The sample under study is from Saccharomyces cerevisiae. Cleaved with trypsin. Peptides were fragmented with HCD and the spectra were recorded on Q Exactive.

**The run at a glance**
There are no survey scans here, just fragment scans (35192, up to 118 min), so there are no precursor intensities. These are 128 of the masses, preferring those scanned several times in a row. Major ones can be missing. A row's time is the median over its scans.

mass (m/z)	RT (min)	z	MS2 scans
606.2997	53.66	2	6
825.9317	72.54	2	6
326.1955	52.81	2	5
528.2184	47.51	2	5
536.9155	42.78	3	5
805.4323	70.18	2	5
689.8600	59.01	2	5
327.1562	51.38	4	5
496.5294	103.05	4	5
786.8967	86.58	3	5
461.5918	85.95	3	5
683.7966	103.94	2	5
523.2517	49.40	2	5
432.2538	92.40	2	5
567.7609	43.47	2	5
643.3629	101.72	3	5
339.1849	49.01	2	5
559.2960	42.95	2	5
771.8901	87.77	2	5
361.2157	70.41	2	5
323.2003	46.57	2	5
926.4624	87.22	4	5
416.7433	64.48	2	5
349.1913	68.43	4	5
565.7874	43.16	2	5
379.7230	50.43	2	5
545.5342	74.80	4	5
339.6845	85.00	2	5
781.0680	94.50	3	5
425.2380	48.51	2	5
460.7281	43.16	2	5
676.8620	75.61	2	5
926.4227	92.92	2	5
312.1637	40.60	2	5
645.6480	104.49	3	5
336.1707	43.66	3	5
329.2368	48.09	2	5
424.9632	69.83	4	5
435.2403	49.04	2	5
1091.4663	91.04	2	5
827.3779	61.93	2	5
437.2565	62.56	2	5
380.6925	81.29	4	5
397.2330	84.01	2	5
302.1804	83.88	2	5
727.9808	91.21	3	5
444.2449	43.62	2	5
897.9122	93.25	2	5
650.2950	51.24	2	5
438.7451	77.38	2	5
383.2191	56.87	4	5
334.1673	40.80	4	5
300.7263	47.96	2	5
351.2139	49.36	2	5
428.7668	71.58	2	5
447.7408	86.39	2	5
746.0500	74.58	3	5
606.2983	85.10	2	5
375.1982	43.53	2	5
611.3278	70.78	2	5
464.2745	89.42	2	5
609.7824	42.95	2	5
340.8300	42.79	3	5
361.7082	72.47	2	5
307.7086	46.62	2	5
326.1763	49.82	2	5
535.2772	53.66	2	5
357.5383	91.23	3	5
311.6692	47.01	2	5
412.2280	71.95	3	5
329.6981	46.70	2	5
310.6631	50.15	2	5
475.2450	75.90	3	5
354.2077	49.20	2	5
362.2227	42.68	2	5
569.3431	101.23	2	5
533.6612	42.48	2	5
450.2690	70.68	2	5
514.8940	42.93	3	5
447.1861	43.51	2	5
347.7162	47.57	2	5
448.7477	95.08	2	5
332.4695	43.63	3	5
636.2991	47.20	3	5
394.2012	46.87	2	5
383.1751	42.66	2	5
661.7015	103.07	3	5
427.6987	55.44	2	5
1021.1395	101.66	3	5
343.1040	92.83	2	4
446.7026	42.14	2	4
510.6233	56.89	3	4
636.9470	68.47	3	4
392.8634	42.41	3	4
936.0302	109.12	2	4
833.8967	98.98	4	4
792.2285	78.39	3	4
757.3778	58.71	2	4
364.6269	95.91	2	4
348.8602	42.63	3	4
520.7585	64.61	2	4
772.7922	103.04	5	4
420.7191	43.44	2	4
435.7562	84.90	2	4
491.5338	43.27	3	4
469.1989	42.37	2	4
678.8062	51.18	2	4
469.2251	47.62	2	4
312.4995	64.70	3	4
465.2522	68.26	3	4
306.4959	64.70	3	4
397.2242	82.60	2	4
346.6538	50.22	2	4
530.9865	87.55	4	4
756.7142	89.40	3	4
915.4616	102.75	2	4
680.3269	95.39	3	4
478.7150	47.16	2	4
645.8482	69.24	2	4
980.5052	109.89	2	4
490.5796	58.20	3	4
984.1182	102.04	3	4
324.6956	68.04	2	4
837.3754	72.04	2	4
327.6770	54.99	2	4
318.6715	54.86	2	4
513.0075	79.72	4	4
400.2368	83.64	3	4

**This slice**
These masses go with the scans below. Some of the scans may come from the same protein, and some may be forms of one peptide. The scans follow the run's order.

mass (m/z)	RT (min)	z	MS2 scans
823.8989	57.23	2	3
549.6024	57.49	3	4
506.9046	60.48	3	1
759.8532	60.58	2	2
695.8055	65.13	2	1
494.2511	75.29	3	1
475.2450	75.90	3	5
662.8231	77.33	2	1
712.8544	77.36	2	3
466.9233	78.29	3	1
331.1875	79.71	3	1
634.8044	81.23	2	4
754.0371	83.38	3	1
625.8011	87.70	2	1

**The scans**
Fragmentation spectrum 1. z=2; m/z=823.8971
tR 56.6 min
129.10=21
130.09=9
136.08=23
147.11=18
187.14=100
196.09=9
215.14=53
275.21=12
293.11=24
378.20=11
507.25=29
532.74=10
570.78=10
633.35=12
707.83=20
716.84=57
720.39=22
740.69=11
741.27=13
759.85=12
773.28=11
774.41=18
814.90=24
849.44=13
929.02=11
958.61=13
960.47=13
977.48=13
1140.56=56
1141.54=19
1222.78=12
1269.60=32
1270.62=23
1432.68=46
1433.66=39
Leading candidate: TIYEYQESN[+0.9840]DKKK (fairly confident, 95%)
From: 5'-3' exoribonuclease 1 (XRN1, P22147)
Annotation: 129.10 [y1-H2O], 130.09 [y1-NH3], 136.08 [imm Y], 147.11 [y1], 187.14 [a2], 215.14 [b2], 275.21 [y2], 293.11 [int(YE)], 378.20 [b3], 507.25 [b4], 570.78 [y9(2+)], 633.35 [y5], 707.83 [y11-H2O(2+)], 716.84 [y11(2+)], 720.39 [y6], 814.90 [precursor-H2O(2+)], 849.44 [y7], 960.47 [y8-NH3], 977.48 [y8], 1140.56 [y9], 1269.60 [y10], 1432.68 [y11]

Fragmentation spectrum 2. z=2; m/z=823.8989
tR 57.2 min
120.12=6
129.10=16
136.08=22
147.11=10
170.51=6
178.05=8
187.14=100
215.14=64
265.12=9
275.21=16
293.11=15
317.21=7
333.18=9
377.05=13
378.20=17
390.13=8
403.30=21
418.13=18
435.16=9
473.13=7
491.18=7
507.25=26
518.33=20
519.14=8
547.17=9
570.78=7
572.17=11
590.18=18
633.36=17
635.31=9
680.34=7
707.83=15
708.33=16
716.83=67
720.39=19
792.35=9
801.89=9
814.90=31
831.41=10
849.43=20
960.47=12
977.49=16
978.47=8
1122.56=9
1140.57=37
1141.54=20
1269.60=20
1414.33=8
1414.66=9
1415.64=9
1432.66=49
The same precursor as scan 1. Shared peaks include scan 1's y5, y6, y7, y8, y9(2+), y10, y11 and y11(2+).
Leading candidate: TIYEYQESN[+0.9840]DKKK (confident, 99%)
From: 5'-3' exoribonuclease 1 (XRN1, P22147)
Annotation: 129.10 [y1-H2O], 136.08 [imm Y], 147.11 [y1], 187.14 [a2], 215.14 [b2], 265.12 [int(YE-CO)], 275.21 [y2], 293.11 [int(YE)], 378.20 [b3], 403.30 [y3], 507.25 [b4], 518.33 [y4], 570.78 [y9(2+)], 633.36 [y5], 635.31 [y10(2+)], 707.83 [y11-H2O(2+)], 716.83 [y11(2+)], 720.39 [y6], 814.90 [precursor-H2O(2+)], 849.43 [y7], 960.47 [y8-NH3], 977.49 [y8], 1269.60 [y10], 1414.66 [y11-H2O], 1415.64 [y11-NH3], 1432.66 [y11]

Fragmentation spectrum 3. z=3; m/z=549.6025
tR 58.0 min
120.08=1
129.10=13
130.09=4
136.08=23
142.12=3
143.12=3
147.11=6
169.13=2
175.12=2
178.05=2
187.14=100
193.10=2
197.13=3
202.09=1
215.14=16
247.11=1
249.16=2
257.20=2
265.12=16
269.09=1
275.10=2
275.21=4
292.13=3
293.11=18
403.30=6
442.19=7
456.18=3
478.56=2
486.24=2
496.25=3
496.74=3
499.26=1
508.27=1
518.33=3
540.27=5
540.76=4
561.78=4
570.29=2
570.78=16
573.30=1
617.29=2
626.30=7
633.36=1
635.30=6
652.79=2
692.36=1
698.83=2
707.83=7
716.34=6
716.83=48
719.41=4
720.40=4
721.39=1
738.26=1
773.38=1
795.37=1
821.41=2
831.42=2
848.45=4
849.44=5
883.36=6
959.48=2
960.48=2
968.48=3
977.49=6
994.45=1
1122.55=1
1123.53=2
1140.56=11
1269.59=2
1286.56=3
The same neutral mass as scan 2, at another charge. Shared peaks include scan 2's y5, y6, y7, y8, y9(2+), y10, y10(2+) and y11(2+).
Leading candidate: TIYEYQESN[+0.9840]DKKK (confident, 98%)
From: 5'-3' exoribonuclease 1 (XRN1, P22147)
Annotation: 129.10 [y1-H2O], 130.09 [y1-NH3], 136.08 [imm Y], 147.11 [y1], 187.14 [a2], 197.13 [b2-H2O], 215.14 [b2], 257.20 [y2-H2O], 265.12 [int(YE-CO)], 275.10 [int(YE-H2O)], 275.21 [y2], 292.13 [int(YQ)], 293.11 [int(YE)], 403.30 [y3], 456.18 [int(YEY)], 518.33 [y4], 561.78 [y9-H2O(2+)], 570.78 [y9(2+)], 626.30 [y10-H2O(2+)], 633.36 [y5], 635.30 [y10(2+)], 707.83 [y11-H2O(2+)], 716.83 [y11(2+)], 720.40 [y6], 773.38 [y12(2+)], 831.42 [y7-H2O], 849.44 [y7], 959.48 [y8-H2O], 960.48 [y8-H2O iso1], 977.49 [y8], 1122.55 [y9-H2O], 1123.53 [y9-NH3], 1140.56 [y9], 1269.59 [y10]

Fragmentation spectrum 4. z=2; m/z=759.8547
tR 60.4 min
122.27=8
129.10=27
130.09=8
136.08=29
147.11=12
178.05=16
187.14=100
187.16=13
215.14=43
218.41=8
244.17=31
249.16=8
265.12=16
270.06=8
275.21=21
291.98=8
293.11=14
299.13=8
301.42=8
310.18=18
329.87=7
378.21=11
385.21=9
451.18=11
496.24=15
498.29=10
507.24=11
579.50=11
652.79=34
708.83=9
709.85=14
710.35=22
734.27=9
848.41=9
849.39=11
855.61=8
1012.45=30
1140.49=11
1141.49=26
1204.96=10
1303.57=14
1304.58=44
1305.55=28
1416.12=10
Compared with scan 1, this peptide measures about 128.08 Da lighter. The peaks in common include that scan's b2, b4, y1 and y2. Moved by the same mass, divided by the ion's charge: scan 1's y8 to 849.39 (y7 here), y9 to 1012.45 (y8 here), y10 to 1141.49 (y9 here), y11 to 1304.58 (y10 here), y11(2+) to 652.79 (y10(2+) here).
Leading candidate: TIYEYQ[+0.9840]ESNDKK (tentative, 55%); else TIYEYQESN[+0.9840]DKK (tentative, 40%)
The peaks do not settle the modification site.
From: 5'-3' exoribonuclease 1 (XRN1, P22147)
Annotation (first sequence): 129.10 [y1-H2O], 130.09 [y1-NH3], 136.08 [imm Y], 147.11 [y1], 187.14 [a2], 215.14 [b2], 265.12 [int(YE-CO)], 275.21 [y2], 293.11 [int(YE)], 507.24 [b4], 652.79 [y10(2+)], 849.39 [y7], 1012.45 [y8], 1141.49 [y9], 1304.58 [y10]

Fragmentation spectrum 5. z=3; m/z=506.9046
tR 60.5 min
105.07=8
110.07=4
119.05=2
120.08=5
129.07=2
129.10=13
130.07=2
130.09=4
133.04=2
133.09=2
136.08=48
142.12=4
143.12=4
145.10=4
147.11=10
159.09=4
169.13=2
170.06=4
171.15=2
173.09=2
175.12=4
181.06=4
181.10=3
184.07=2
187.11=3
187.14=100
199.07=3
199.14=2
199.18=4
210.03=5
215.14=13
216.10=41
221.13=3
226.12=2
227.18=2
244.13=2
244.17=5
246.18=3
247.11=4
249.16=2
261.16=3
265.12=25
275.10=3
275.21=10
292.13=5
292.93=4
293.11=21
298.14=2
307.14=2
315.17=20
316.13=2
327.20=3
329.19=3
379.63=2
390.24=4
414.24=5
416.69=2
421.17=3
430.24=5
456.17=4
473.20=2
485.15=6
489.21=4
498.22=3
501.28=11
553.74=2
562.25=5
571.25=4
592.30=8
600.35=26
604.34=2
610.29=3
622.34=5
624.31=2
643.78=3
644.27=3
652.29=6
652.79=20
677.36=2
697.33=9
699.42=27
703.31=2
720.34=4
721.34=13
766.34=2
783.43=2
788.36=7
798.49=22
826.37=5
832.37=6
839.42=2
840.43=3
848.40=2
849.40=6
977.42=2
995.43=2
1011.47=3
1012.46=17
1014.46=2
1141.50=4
Relative to scan 1, this peptide measures about 128.09 Da lighter. Shared peaks include scan 1's b2, y1 and y2. Moved by the same mass, divided by the ion's charge: that scan's y6 to 592.30 (y5 here), y8 to 849.40 (y7 here), y9 to 1012.46 (y8 here), y10 to 1141.50 (y9 here), y11(2+) to 652.79 (y10(2+) here).
Leading candidate: TIYEYQESN[+0.9840]DKK (fairly confident, 95%)
From: 5'-3' exoribonuclease 1 (XRN1, P22147)
Annotation: 129.10 [y1-H2O], 130.09 [y1-NH3], 136.08 [imm Y], 147.11 [y1], 187.11 [y3-NH3(2+)], 187.14 [a2], 215.14 [b2], 244.13 [y4-H2O(2+)], 265.12 [int(YE-CO)], 275.10 [int(YE-H2O)], 275.21 [y2], 292.13 [int(YQ)], 293.11 [int(YE)], 390.24 [y3], 416.69 [y7-NH3(2+)], 421.17 [int(EYQ)], 498.22 [y8-NH3(2+)], 562.25 [y9-H2O(2+)], 571.25 [y9(2+)], 592.30 [y5], 643.78 [y10-H2O(2+)], 644.27 [y10-NH3(2+)], 652.29 [b5-H2O], 652.79 [y10(2+)], 721.34 [y6], 832.37 [y7-NH3], 849.40 [y7], 995.43 [y8-NH3], 1012.46 [y8], 1014.46 [b8], 1141.50 [y9]

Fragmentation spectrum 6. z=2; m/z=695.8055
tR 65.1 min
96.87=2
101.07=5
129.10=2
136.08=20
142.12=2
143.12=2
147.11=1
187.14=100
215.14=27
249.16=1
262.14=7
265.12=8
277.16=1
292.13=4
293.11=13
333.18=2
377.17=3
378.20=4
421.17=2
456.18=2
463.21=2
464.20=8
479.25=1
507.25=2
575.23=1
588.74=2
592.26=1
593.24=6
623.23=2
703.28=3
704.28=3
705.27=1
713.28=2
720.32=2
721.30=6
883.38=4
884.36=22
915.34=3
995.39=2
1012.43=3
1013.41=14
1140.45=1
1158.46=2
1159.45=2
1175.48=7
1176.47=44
Relative to scan 5, this peptide measures about 128.10 Da lighter. The peaks in common include scan 5's b2 and y1. Moved by the same mass: that scan's y3 to 262.14 (y2 here), y5 to 464.20 (y4 here), y6 to 593.24 (y5 here), y7 to 721.30 (y6 here), y8 to 884.36 (y7 here).
Leading candidate: TIYEYQESN[+0.9840]DK (confident, 99%)
From: 5'-3' exoribonuclease 1 (XRN1, P22147)
Annotation: 101.07 [imm Q], 129.10 [y1-H2O], 136.08 [imm Y], 147.11 [y1], 187.14 [a2], 215.14 [b2], 249.16 [int(IY-CO)], 262.14 [y2], 265.12 [int(YE-CO)], 277.16 [int(IY)], 292.13 [int(YQ)], 293.11 [int(YE)], 377.17 [y3], 378.20 [b3], 421.17 [int(EYQ)], 456.18 [int(YEY)], 464.20 [y4], 479.25 [a4], 507.25 [b4], 575.23 [y5-H2O], 588.74 [y9(2+)], 593.24 [y5], 703.28 [y6-H2O], 704.28 [y6-NH3], 721.30 [y6], 884.36 [y7], 995.39 [y8-H2O], 1013.41 [y8], 1158.46 [y9-H2O], 1159.45 [y9-NH3], 1176.47 [y9]

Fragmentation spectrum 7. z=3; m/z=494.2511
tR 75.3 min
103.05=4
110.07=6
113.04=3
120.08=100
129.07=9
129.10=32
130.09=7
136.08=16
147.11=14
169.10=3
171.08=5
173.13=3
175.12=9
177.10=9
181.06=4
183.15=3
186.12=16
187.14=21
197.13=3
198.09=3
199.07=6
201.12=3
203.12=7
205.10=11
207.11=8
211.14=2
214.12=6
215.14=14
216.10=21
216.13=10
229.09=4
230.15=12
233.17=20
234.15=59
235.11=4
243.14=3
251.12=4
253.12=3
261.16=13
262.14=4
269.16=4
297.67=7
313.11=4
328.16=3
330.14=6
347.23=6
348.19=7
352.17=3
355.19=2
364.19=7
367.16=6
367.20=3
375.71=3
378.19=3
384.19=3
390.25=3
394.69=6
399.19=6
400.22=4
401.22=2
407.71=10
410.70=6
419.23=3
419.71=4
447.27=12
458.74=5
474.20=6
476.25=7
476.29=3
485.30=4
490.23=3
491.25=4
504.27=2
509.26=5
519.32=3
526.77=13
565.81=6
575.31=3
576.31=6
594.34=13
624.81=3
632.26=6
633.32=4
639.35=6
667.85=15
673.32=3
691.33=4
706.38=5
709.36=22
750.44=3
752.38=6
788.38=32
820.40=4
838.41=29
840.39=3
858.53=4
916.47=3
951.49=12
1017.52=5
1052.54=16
Leading candidate: TNNVTLEDFSK[+57.0215]R (leaning, 70%)
From: 5'-3' exoribonuclease 1 (XRN1, P22147), if the peptide is right
Annotation: 120.08 [imm F], 175.12 [y1], 198.09 [b2-H2O], 199.07 [b2-NH3], 216.10 [b2], 297.67 [y4(2+)], 313.11 [b3-NH3], 328.16 [int(NNV)], 330.14 [b3], 355.19 [y5(2+)], 410.70 [y6-H2O(2+)], 419.71 [y6(2+)], 447.27 [y3], 476.25 [y7(2+)], 526.77 [y8(2+)], 576.31 [y9(2+)], 594.34 [y4], 624.81 [y10-NH3(2+)], 633.32 [y10(2+)], 709.36 [y5], 820.40 [y6-H2O], 838.41 [y6], 951.49 [y7], 1052.54 [y8]

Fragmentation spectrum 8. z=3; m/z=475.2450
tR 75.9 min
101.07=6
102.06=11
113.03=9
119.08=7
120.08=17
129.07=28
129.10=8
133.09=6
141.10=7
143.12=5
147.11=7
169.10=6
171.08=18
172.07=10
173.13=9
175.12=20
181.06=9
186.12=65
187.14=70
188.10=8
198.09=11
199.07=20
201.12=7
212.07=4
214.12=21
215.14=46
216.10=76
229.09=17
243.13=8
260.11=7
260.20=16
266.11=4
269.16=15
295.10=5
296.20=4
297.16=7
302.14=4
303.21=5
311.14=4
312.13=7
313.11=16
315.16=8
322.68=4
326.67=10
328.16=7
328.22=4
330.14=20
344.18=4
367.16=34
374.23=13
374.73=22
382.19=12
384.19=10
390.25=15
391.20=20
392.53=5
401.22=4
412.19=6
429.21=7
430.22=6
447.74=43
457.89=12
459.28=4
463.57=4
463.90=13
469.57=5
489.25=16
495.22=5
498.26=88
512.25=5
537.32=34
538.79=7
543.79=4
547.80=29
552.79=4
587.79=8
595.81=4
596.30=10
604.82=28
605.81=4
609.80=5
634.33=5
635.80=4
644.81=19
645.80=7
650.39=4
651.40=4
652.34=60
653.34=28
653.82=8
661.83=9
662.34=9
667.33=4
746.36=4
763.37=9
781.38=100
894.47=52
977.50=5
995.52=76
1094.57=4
Leading candidate: TNNVTLEDFSKR (confident, 99%)
From: 5'-3' exoribonuclease 1 (XRN1, P22147)
Annotation: 102.06 [imm E], 120.08 [imm F], 173.13 [int(VT-CO)], 175.12 [y1], 186.12 [int(NV-CO)], 187.14 [int(TL-CO)], 188.10 [a2], 198.09 [b2-H2O], 199.07 [b2-NH3], 201.12 [int(VT)], 214.12 [int(NV)], 215.14 [int(TL)], 216.10 [b2], 229.09 [int(NN)], 243.13 [int(LE)], 269.16 [y4(2+)], 297.16 [int(NVT-H2O)], 302.14 [a3], 303.21 [y2], 312.13 [b3-H2O], 313.11 [b3-NH3], 315.16 [int(NVT)], 326.67 [y5(2+)], 328.16 [int(NNV)], 330.14 [b3], 344.18 [int(TLE)], 382.19 [y6-H2O(2+)], 390.25 [y3], 391.20 [y6(2+)], 401.22 [a4], 412.19 [b4-NH3], 429.21 [b4], 447.74 [y7(2+)], 469.57 [precursor-NH3(3+)], 489.25 [y8-H2O(2+)], 498.26 [y8(2+)], 512.25 [b5-H2O], 537.32 [y4], 538.79 [y9-H2O(2+)], 547.80 [y9(2+)], 595.81 [y10-H2O(2+)], 596.30 [y10-NH3(2+)], 604.82 [y10(2+)], 634.33 [y5-H2O], 652.34 [y5], 661.83 [y11(2+)], 662.34 [y11(2+) iso1], 763.37 [y6-H2O], 781.38 [y6], 894.47 [y7], 995.52 [y8]

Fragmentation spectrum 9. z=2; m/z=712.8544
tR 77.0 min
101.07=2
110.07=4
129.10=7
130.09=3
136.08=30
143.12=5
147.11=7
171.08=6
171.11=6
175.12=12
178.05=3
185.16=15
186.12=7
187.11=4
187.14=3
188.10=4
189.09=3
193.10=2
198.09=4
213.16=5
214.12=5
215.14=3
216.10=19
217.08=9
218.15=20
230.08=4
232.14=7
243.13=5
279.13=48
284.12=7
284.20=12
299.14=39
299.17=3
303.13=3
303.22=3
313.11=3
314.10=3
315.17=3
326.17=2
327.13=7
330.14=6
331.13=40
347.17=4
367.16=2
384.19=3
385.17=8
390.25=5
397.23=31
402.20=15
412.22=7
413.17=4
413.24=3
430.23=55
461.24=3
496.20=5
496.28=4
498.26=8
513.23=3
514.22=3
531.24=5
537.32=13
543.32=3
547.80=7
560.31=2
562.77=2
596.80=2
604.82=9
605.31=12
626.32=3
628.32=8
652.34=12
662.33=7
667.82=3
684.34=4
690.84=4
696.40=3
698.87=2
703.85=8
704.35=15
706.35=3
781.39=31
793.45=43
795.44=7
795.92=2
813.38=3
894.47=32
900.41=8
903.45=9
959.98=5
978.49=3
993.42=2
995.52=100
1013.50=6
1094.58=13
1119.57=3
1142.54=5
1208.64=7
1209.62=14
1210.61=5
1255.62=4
Compared with scan 8, the neutral mass is about 0.98 Da heavier. Recurring here: that scan's y3, y4, y5, y6, y7, y8, y8(2+) and y9(2+). Moved by the same mass, divided by the ion's charge: scan 8's b3 to 331.13, y10(2+) to 605.31, y11(2+) to 662.33.
Leading candidate: TNN[+0.9840]VTLEDFSKR (confident, 98%)
From: 5'-3' exoribonuclease 1 (XRN1, P22147)
Annotation: 175.12 [y1], 187.14 [int(TL-CO)], 188.10 [a2], 198.09 [b2-H2O], 215.14 [int(TL)], 216.10 [b2], 230.08 [int(NN[+0.9840])], 243.13 [int(LE)], 303.13 [a3], 303.22 [y2], 313.11 [b3-H2O], 314.10 [b3-NH3], 331.13 [b3], 390.25 [y3], 413.17 [b4-NH3], 498.26 [y8(2+)], 513.23 [b5-H2O], 514.22 [b5-NH3], 531.24 [b5], 537.32 [y4], 547.80 [y9(2+)], 596.80 [y10-NH3(2+)], 605.31 [y10(2+)], 626.32 [b6-H2O], 652.34 [y5], 662.33 [y11(2+)], 703.85 [precursor-H2O(2+)], 704.35 [precursor-NH3(2+)], 781.39 [y6], 894.47 [y7], 978.49 [y8-NH3], 995.52 [y8], 1094.58 [y9], 1209.62 [y10]

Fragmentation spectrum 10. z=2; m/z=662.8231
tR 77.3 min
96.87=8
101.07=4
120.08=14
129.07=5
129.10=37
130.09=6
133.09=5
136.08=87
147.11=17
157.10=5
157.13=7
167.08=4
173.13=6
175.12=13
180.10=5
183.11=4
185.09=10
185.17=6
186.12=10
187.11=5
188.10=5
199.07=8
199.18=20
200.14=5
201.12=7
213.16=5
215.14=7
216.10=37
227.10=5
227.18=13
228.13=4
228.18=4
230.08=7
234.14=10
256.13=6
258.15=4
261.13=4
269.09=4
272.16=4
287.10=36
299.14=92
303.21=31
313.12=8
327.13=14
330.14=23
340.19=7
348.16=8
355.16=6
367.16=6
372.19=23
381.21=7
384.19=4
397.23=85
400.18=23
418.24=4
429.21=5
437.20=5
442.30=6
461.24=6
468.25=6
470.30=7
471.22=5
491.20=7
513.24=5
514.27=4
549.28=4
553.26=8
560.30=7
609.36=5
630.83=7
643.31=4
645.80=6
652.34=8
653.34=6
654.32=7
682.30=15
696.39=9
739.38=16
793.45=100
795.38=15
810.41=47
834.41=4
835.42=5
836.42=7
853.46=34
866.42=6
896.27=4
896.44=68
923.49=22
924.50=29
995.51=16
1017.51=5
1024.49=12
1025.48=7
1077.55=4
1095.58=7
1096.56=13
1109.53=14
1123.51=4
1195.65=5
Against scan 8, this peptide measures about 99.08 Da lighter. The peaks in common include scan 8's b2, b3 and b4. Moved by the same mass: that scan's y5 to 553.26 (y4 here), y6 to 682.30 (y5 here), y7 to 795.38 (y6 here), y8 to 896.44 (y7 here).
Leading candidate: TNNVTLED[+57.0215]FSK (leaning, 70%)
From: 5'-3' exoribonuclease 1 (XRN1, P22147), if the peptide is right
Annotation: 120.08 [imm F], 129.10 [y1-H2O], 130.09 [y1-NH3], 147.11 [y1], 188.10 [a2], 199.07 [b2-NH3], 216.10 [b2], 234.14 [y2], 313.12 [b3-NH3], 330.14 [b3], 381.21 [y3], 429.21 [b4], 513.24 [b5-NH3], 553.26 [y4], 654.32 [precursor-NH3(2+)], 682.30 [y5], 795.38 [y6], 896.44 [y7], 995.51 [y8], 1109.53 [y9]

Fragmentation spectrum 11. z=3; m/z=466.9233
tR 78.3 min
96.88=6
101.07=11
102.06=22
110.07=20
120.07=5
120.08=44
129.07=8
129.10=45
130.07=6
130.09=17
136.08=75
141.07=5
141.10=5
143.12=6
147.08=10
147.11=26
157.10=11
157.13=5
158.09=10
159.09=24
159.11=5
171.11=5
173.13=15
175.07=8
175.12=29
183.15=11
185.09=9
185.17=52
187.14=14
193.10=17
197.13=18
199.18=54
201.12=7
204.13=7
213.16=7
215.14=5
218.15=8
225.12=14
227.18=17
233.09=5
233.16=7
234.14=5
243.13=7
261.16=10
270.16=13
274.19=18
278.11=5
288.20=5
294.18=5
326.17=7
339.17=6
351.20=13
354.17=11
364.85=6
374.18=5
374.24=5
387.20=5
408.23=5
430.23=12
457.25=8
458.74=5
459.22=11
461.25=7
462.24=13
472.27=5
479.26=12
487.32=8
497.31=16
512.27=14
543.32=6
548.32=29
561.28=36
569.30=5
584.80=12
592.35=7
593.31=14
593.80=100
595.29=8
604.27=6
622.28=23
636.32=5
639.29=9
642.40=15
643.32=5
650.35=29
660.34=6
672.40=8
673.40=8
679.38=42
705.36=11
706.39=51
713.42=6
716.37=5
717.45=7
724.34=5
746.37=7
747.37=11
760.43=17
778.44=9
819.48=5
Leading candidate: VIYTRW[+31.9898]PYLR (fairly confident, 85%)
From: 5'-3' exoribonuclease 1 (XRN1, P22147)
Annotation: 136.08 [imm Y], 158.09 [y1-NH3], 159.09 [imm W], 175.12 [y1], 185.17 [a2], 213.16 [b2], 288.20 [y2], 461.25 [precursor-NH3(3+)], 512.27 [y7(2+)], 548.32 [y4], 584.80 [y8-H2O(2+)], 593.80 [y8(2+)], 639.29 [int(YTRW[+31.9898])], 650.35 [y9(2+)]

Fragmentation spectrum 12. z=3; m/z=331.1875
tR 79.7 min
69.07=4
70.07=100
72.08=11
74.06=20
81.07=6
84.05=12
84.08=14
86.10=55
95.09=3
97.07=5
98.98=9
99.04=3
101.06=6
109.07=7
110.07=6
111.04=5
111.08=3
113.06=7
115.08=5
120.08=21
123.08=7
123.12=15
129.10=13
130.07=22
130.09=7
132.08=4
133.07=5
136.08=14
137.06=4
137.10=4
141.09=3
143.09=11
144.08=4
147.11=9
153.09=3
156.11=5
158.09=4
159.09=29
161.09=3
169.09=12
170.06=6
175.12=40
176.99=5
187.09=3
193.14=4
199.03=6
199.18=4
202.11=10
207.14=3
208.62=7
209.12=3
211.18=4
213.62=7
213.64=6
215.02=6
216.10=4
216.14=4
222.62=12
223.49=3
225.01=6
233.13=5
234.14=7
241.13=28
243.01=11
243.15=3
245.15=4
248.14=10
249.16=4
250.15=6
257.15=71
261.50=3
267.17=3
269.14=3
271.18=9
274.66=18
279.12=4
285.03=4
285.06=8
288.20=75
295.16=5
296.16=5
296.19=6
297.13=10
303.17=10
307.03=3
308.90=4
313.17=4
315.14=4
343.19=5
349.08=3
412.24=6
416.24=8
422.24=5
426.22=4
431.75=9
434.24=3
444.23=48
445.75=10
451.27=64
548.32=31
Compared with scan 11, the neutral mass is about 407.21 Da lighter. The peaks in common include scan 11's y1, y2 and y4.
Leading candidate: TRWPYLR (fairly confident, 95%)
From: 5'-3' exoribonuclease 1 (XRN1, P22147)
Annotation: 70.07 [imm P], 74.06 [a1], 86.10 [imm L/I], 136.08 [imm Y], 158.09 [y1-NH3], 159.09 [imm W], 175.12 [y1], 213.62 [b3-H2O(2+)], 222.62 [b3(2+)], 241.13 [b2-NH3], 271.18 [y2-NH3], 274.66 [y4(2+)], 288.20 [y2], 343.19 [int(RW)], 416.24 [a3], 426.22 [b3-H2O], 434.24 [y3-NH3], 444.23 [b3], 445.75 [y6(2+)], 451.27 [y3], 548.32 [y4]

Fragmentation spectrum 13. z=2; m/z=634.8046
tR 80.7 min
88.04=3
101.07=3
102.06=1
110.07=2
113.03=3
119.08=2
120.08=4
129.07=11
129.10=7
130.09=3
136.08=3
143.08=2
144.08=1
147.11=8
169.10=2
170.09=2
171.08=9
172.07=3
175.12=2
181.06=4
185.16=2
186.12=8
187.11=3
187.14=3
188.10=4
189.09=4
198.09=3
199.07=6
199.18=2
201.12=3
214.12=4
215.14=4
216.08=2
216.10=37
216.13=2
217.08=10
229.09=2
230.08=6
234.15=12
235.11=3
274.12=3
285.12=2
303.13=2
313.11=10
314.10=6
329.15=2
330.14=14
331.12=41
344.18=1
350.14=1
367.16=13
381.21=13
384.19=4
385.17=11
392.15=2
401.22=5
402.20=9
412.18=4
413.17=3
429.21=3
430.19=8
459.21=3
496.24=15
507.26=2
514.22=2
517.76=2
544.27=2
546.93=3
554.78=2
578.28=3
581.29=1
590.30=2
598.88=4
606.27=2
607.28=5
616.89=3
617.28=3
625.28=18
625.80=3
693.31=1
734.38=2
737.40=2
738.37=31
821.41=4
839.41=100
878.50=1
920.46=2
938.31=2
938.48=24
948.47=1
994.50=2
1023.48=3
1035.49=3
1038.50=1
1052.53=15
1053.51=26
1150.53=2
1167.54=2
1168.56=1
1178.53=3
Compared with scan 9, the neutral mass is about 156.10 Da lighter. The peaks in common include scan 9's b2 and b3. Moved by the same mass: that scan's y2 to 147.11 (y1 here), y3 to 234.15 (y2 here), y4 to 381.21 (y3 here), y5 to 496.24 (y4 here), y6 to 625.28 (y5 here).
Leading candidate: TNN[+0.9840]VTLEDFSK (fairly confident, 95%)
From: 5'-3' exoribonuclease 1 (XRN1, P22147)
Annotation: 88.04 [imm D], 102.06 [imm E], 120.08 [imm F], 129.10 [y1-H2O], 130.09 [y1-NH3], 147.11 [y1], 187.14 [int(TL-CO)], 188.10 [a2], 198.09 [b2-H2O], 199.07 [b2-NH3], 201.12 [int(VT)], 215.14 [int(TL)], 216.10 [b2], 216.13 [y2-H2O], 230.08 [int(NN[+0.9840])], 234.15 [y2], 235.11 [int(FS)], 303.13 [a3], 313.11 [b3-H2O], 314.10 [b3-NH3], 329.15 [int(NN[+0.9840]V)], 331.12 [b3], 344.18 [int(TLE)], 350.14 [int(DFS)], 381.21 [y3], 392.15 [int(EDF)], 402.20 [a4], 412.18 [b4-H2O], 413.17 [b4-NH3], 430.19 [b4], 459.21 [int(TLED)], 496.24 [y4], 514.22 [b5-NH3], 607.28 [y5-H2O], 625.28 [y5], 625.80 [precursor-H2O(2+)], 738.37 [y6], 821.41 [y7-H2O], 839.41 [y7], 920.46 [y8-H2O], 938.48 [y8], 1053.51 [y9], 1150.53 [y10-NH3]

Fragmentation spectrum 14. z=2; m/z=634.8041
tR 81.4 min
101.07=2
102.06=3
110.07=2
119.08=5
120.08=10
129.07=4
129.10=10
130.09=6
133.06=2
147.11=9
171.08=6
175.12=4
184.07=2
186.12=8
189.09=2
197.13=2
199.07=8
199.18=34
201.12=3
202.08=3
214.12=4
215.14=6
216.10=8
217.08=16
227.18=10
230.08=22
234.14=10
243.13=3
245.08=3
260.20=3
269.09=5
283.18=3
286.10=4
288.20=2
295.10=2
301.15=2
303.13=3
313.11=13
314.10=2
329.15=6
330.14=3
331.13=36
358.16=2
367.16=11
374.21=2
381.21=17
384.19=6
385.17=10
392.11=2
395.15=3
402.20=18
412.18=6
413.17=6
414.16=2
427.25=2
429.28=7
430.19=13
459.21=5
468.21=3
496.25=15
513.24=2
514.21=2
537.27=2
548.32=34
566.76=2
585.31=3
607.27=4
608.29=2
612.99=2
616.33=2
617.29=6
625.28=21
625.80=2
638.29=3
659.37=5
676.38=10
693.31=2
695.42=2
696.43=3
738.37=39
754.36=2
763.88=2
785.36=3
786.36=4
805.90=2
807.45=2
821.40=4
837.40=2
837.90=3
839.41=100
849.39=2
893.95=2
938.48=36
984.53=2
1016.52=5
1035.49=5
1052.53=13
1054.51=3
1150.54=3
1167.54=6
The same precursor as scan 13. A modification may sit on another residue here, which would move the fragments between the two sites. Recurring here: that scan's y1, y2, y3, y4, y5, y6, y7 and y8.
Leading candidate: TN[+0.9840]NVTLEDFSK (confident, 99%)
From: 5'-3' exoribonuclease 1 (XRN1, P22147)
Annotation: 102.06 [imm E], 120.08 [imm F], 129.10 [y1-H2O], 130.09 [y1-NH3], 147.11 [y1], 186.12 [int(NV-CO)], 189.09 [a2], 197.13 [int(TL-H2O)], 199.07 [b2-H2O], 201.12 [int(VT)], 202.08 [int(N[+0.9840]N-CO)], 214.12 [int(NV)], 215.14 [int(TL)], 217.08 [b2], 230.08 [int(N[+0.9840]N)], 234.14 [y2], 243.13 [int(LE)], 245.08 [int(ED)], 303.13 [a3], 313.11 [b3-H2O], 314.10 [b3-NH3], 329.15 [int(N[+0.9840]NV)], 331.13 [b3], 358.16 [int(LED)], 381.21 [y3], 402.20 [a4], 412.18 [b4-H2O], 413.17 [b4-NH3], 430.19 [b4], 459.21 [int(TLED)], 496.25 [y4], 513.24 [b5-H2O], 514.21 [b5-NH3], 607.27 [y5-H2O], 625.28 [y5], 625.80 [precursor-H2O(2+)], 738.37 [y6], 839.41 [y7], 938.48 [y8], 1052.53 [y9], 1150.54 [y10-NH3]

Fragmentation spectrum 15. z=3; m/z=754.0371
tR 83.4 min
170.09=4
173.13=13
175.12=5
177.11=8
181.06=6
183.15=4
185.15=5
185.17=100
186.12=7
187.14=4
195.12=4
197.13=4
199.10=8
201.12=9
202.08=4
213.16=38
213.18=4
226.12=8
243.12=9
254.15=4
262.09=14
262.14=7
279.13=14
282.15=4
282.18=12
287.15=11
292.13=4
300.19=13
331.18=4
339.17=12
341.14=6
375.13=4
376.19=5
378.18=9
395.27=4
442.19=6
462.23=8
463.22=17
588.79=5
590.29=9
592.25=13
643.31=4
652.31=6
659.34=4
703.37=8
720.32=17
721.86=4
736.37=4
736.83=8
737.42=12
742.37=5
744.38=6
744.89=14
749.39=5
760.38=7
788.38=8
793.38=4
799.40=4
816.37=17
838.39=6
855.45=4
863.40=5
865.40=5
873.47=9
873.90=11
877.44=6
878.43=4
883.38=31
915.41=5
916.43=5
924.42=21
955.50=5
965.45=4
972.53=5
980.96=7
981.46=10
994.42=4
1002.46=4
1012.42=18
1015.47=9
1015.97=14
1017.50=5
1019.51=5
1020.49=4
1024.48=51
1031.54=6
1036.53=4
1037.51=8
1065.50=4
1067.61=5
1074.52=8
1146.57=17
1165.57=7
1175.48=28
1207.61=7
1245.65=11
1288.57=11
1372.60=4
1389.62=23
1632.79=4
Leading candidate: LVSLTDGK[+57.0215]TIYEYQESNDK (leaning, 70%)
From: 5'-3' exoribonuclease 1 (XRN1, P22147), if the peptide is right
Annotation: 173.13 [int(SL-CO)], 185.17 [a2], 201.12 [int(SL)], 202.08 [int(SN)], 213.16 [b2], 262.14 [y2], 282.18 [b3-H2O], 292.13 [int(YQ)], 300.19 [b3], 376.19 [y3], 395.27 [b4-H2O], 442.19 [y7(2+)], 463.22 [y4], 592.25 [y5], 720.32 [y6], 873.90 [y14(2+)], 883.38 [y7], 915.41 [y15-H2O(2+)], 924.42 [y15(2+)], 972.53 [b9], 980.96 [y16(2+)], 981.46 [y16(2+) iso1], 994.42 [y8-H2O], 1012.42 [y8], 1015.47 [y17-H2O(2+)], 1015.97 [y17-NH3(2+)], 1024.48 [y17(2+)], 1065.50 [y18-NH3(2+)], 1067.61 [b10-H2O], 1175.48 [y9], 1288.57 [y10], 1372.60 [y11-NH3], 1389.62 [y11]

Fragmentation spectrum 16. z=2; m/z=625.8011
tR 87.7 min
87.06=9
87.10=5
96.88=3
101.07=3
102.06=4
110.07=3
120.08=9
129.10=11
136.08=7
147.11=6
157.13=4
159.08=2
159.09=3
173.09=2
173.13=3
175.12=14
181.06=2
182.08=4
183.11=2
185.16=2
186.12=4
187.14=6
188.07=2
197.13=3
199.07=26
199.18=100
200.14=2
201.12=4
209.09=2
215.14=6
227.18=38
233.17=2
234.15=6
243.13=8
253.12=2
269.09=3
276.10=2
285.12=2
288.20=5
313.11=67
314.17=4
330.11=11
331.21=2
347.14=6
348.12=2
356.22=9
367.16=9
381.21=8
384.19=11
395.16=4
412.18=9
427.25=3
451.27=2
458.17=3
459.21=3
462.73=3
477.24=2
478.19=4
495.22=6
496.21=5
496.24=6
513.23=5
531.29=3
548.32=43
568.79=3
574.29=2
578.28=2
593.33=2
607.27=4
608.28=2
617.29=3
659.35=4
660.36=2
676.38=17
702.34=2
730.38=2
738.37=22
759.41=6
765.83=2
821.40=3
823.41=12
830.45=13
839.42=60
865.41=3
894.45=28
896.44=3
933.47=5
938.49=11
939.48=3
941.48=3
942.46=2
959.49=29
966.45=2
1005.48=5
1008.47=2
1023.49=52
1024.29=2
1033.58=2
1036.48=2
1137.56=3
Compared with scan 14, this peptide measures about 18.01 Da lighter. Recurring here: scan 14's y1, y2, y3, y4, y6, y7 and y8. Shifted by that mass: that scan's b2 to 199.07, b3 to 313.11, b4 to 412.18.
Leading candidate: TN[-17.0265]NVTLEDFSK (leaning, 70%)
From: 5'-3' exoribonuclease 1 (XRN1, P22147), if the peptide is right
Annotation: 87.06 [imm N], 102.06 [imm E], 120.08 [imm F], 129.10 [y1-H2O], 147.11 [y1], 181.06 [b2-H2O], 199.07 [b2], 234.15 [y2], 285.12 [a3], 313.11 [b3], 381.21 [y3], 384.19 [a4], 395.16 [b4-NH3], 412.18 [b4], 459.21 [int(TLED)], 495.22 [b5-H2O], 496.21 [b5-NH3], 496.24 [y4], 513.23 [b5], 607.27 [y5-H2O], 617.29 [precursor-NH3(2+)], 738.37 [y6], 821.40 [y7-H2O], 839.42 [y7], 938.49 [y8]

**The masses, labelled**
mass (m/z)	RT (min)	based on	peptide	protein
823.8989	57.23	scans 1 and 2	TIYEYQESN[+0.9840]DKKK	XRN1
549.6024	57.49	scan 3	TIYEYQESN[+0.9840]DKKK	XRN1
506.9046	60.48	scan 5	TIYEYQESN[+0.9840]DKK	XRN1
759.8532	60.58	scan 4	TIYEYQ[+0.9840]ESNDKK (site uncertain)	XRN1
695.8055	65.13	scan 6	TIYEYQESN[+0.9840]DK	XRN1
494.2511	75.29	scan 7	TNNVTLEDFSK[+57.0215]R (uncertain)	XRN1, if the peptide is right
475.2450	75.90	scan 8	TNNVTLEDFSKR	XRN1
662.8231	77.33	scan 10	TNNVTLED[+57.0215]FSK (uncertain)	XRN1, if the peptide is right
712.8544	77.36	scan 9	TNN[+0.9840]VTLEDFSKR	XRN1
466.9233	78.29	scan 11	VIYTRW[+31.9898]PYLR	XRN1
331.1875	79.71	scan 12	TRWPYLR	XRN1
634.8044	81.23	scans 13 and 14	TN[+0.9840]NVTLEDFSK	XRN1
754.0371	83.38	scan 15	LVSLTDGK[+57.0215]TIYEYQESNDK (uncertain)	XRN1, if the peptide is right
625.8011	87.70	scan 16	TN[-17.0265]NVTLEDFSK (uncertain)	XRN1, if the peptide is right

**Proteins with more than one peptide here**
- Scans 1, 2, 3, 4, 5, 6, 8, 9, 11, 12, 13 and 14: 7 peptides of 5'-3' exoribonuclease 1 (XRN1, P22147). These scans cover residues 777-788, 793-802 and 814-826 of its 1528 residues. Scans 7, 10, 15 and 16 may belong here too.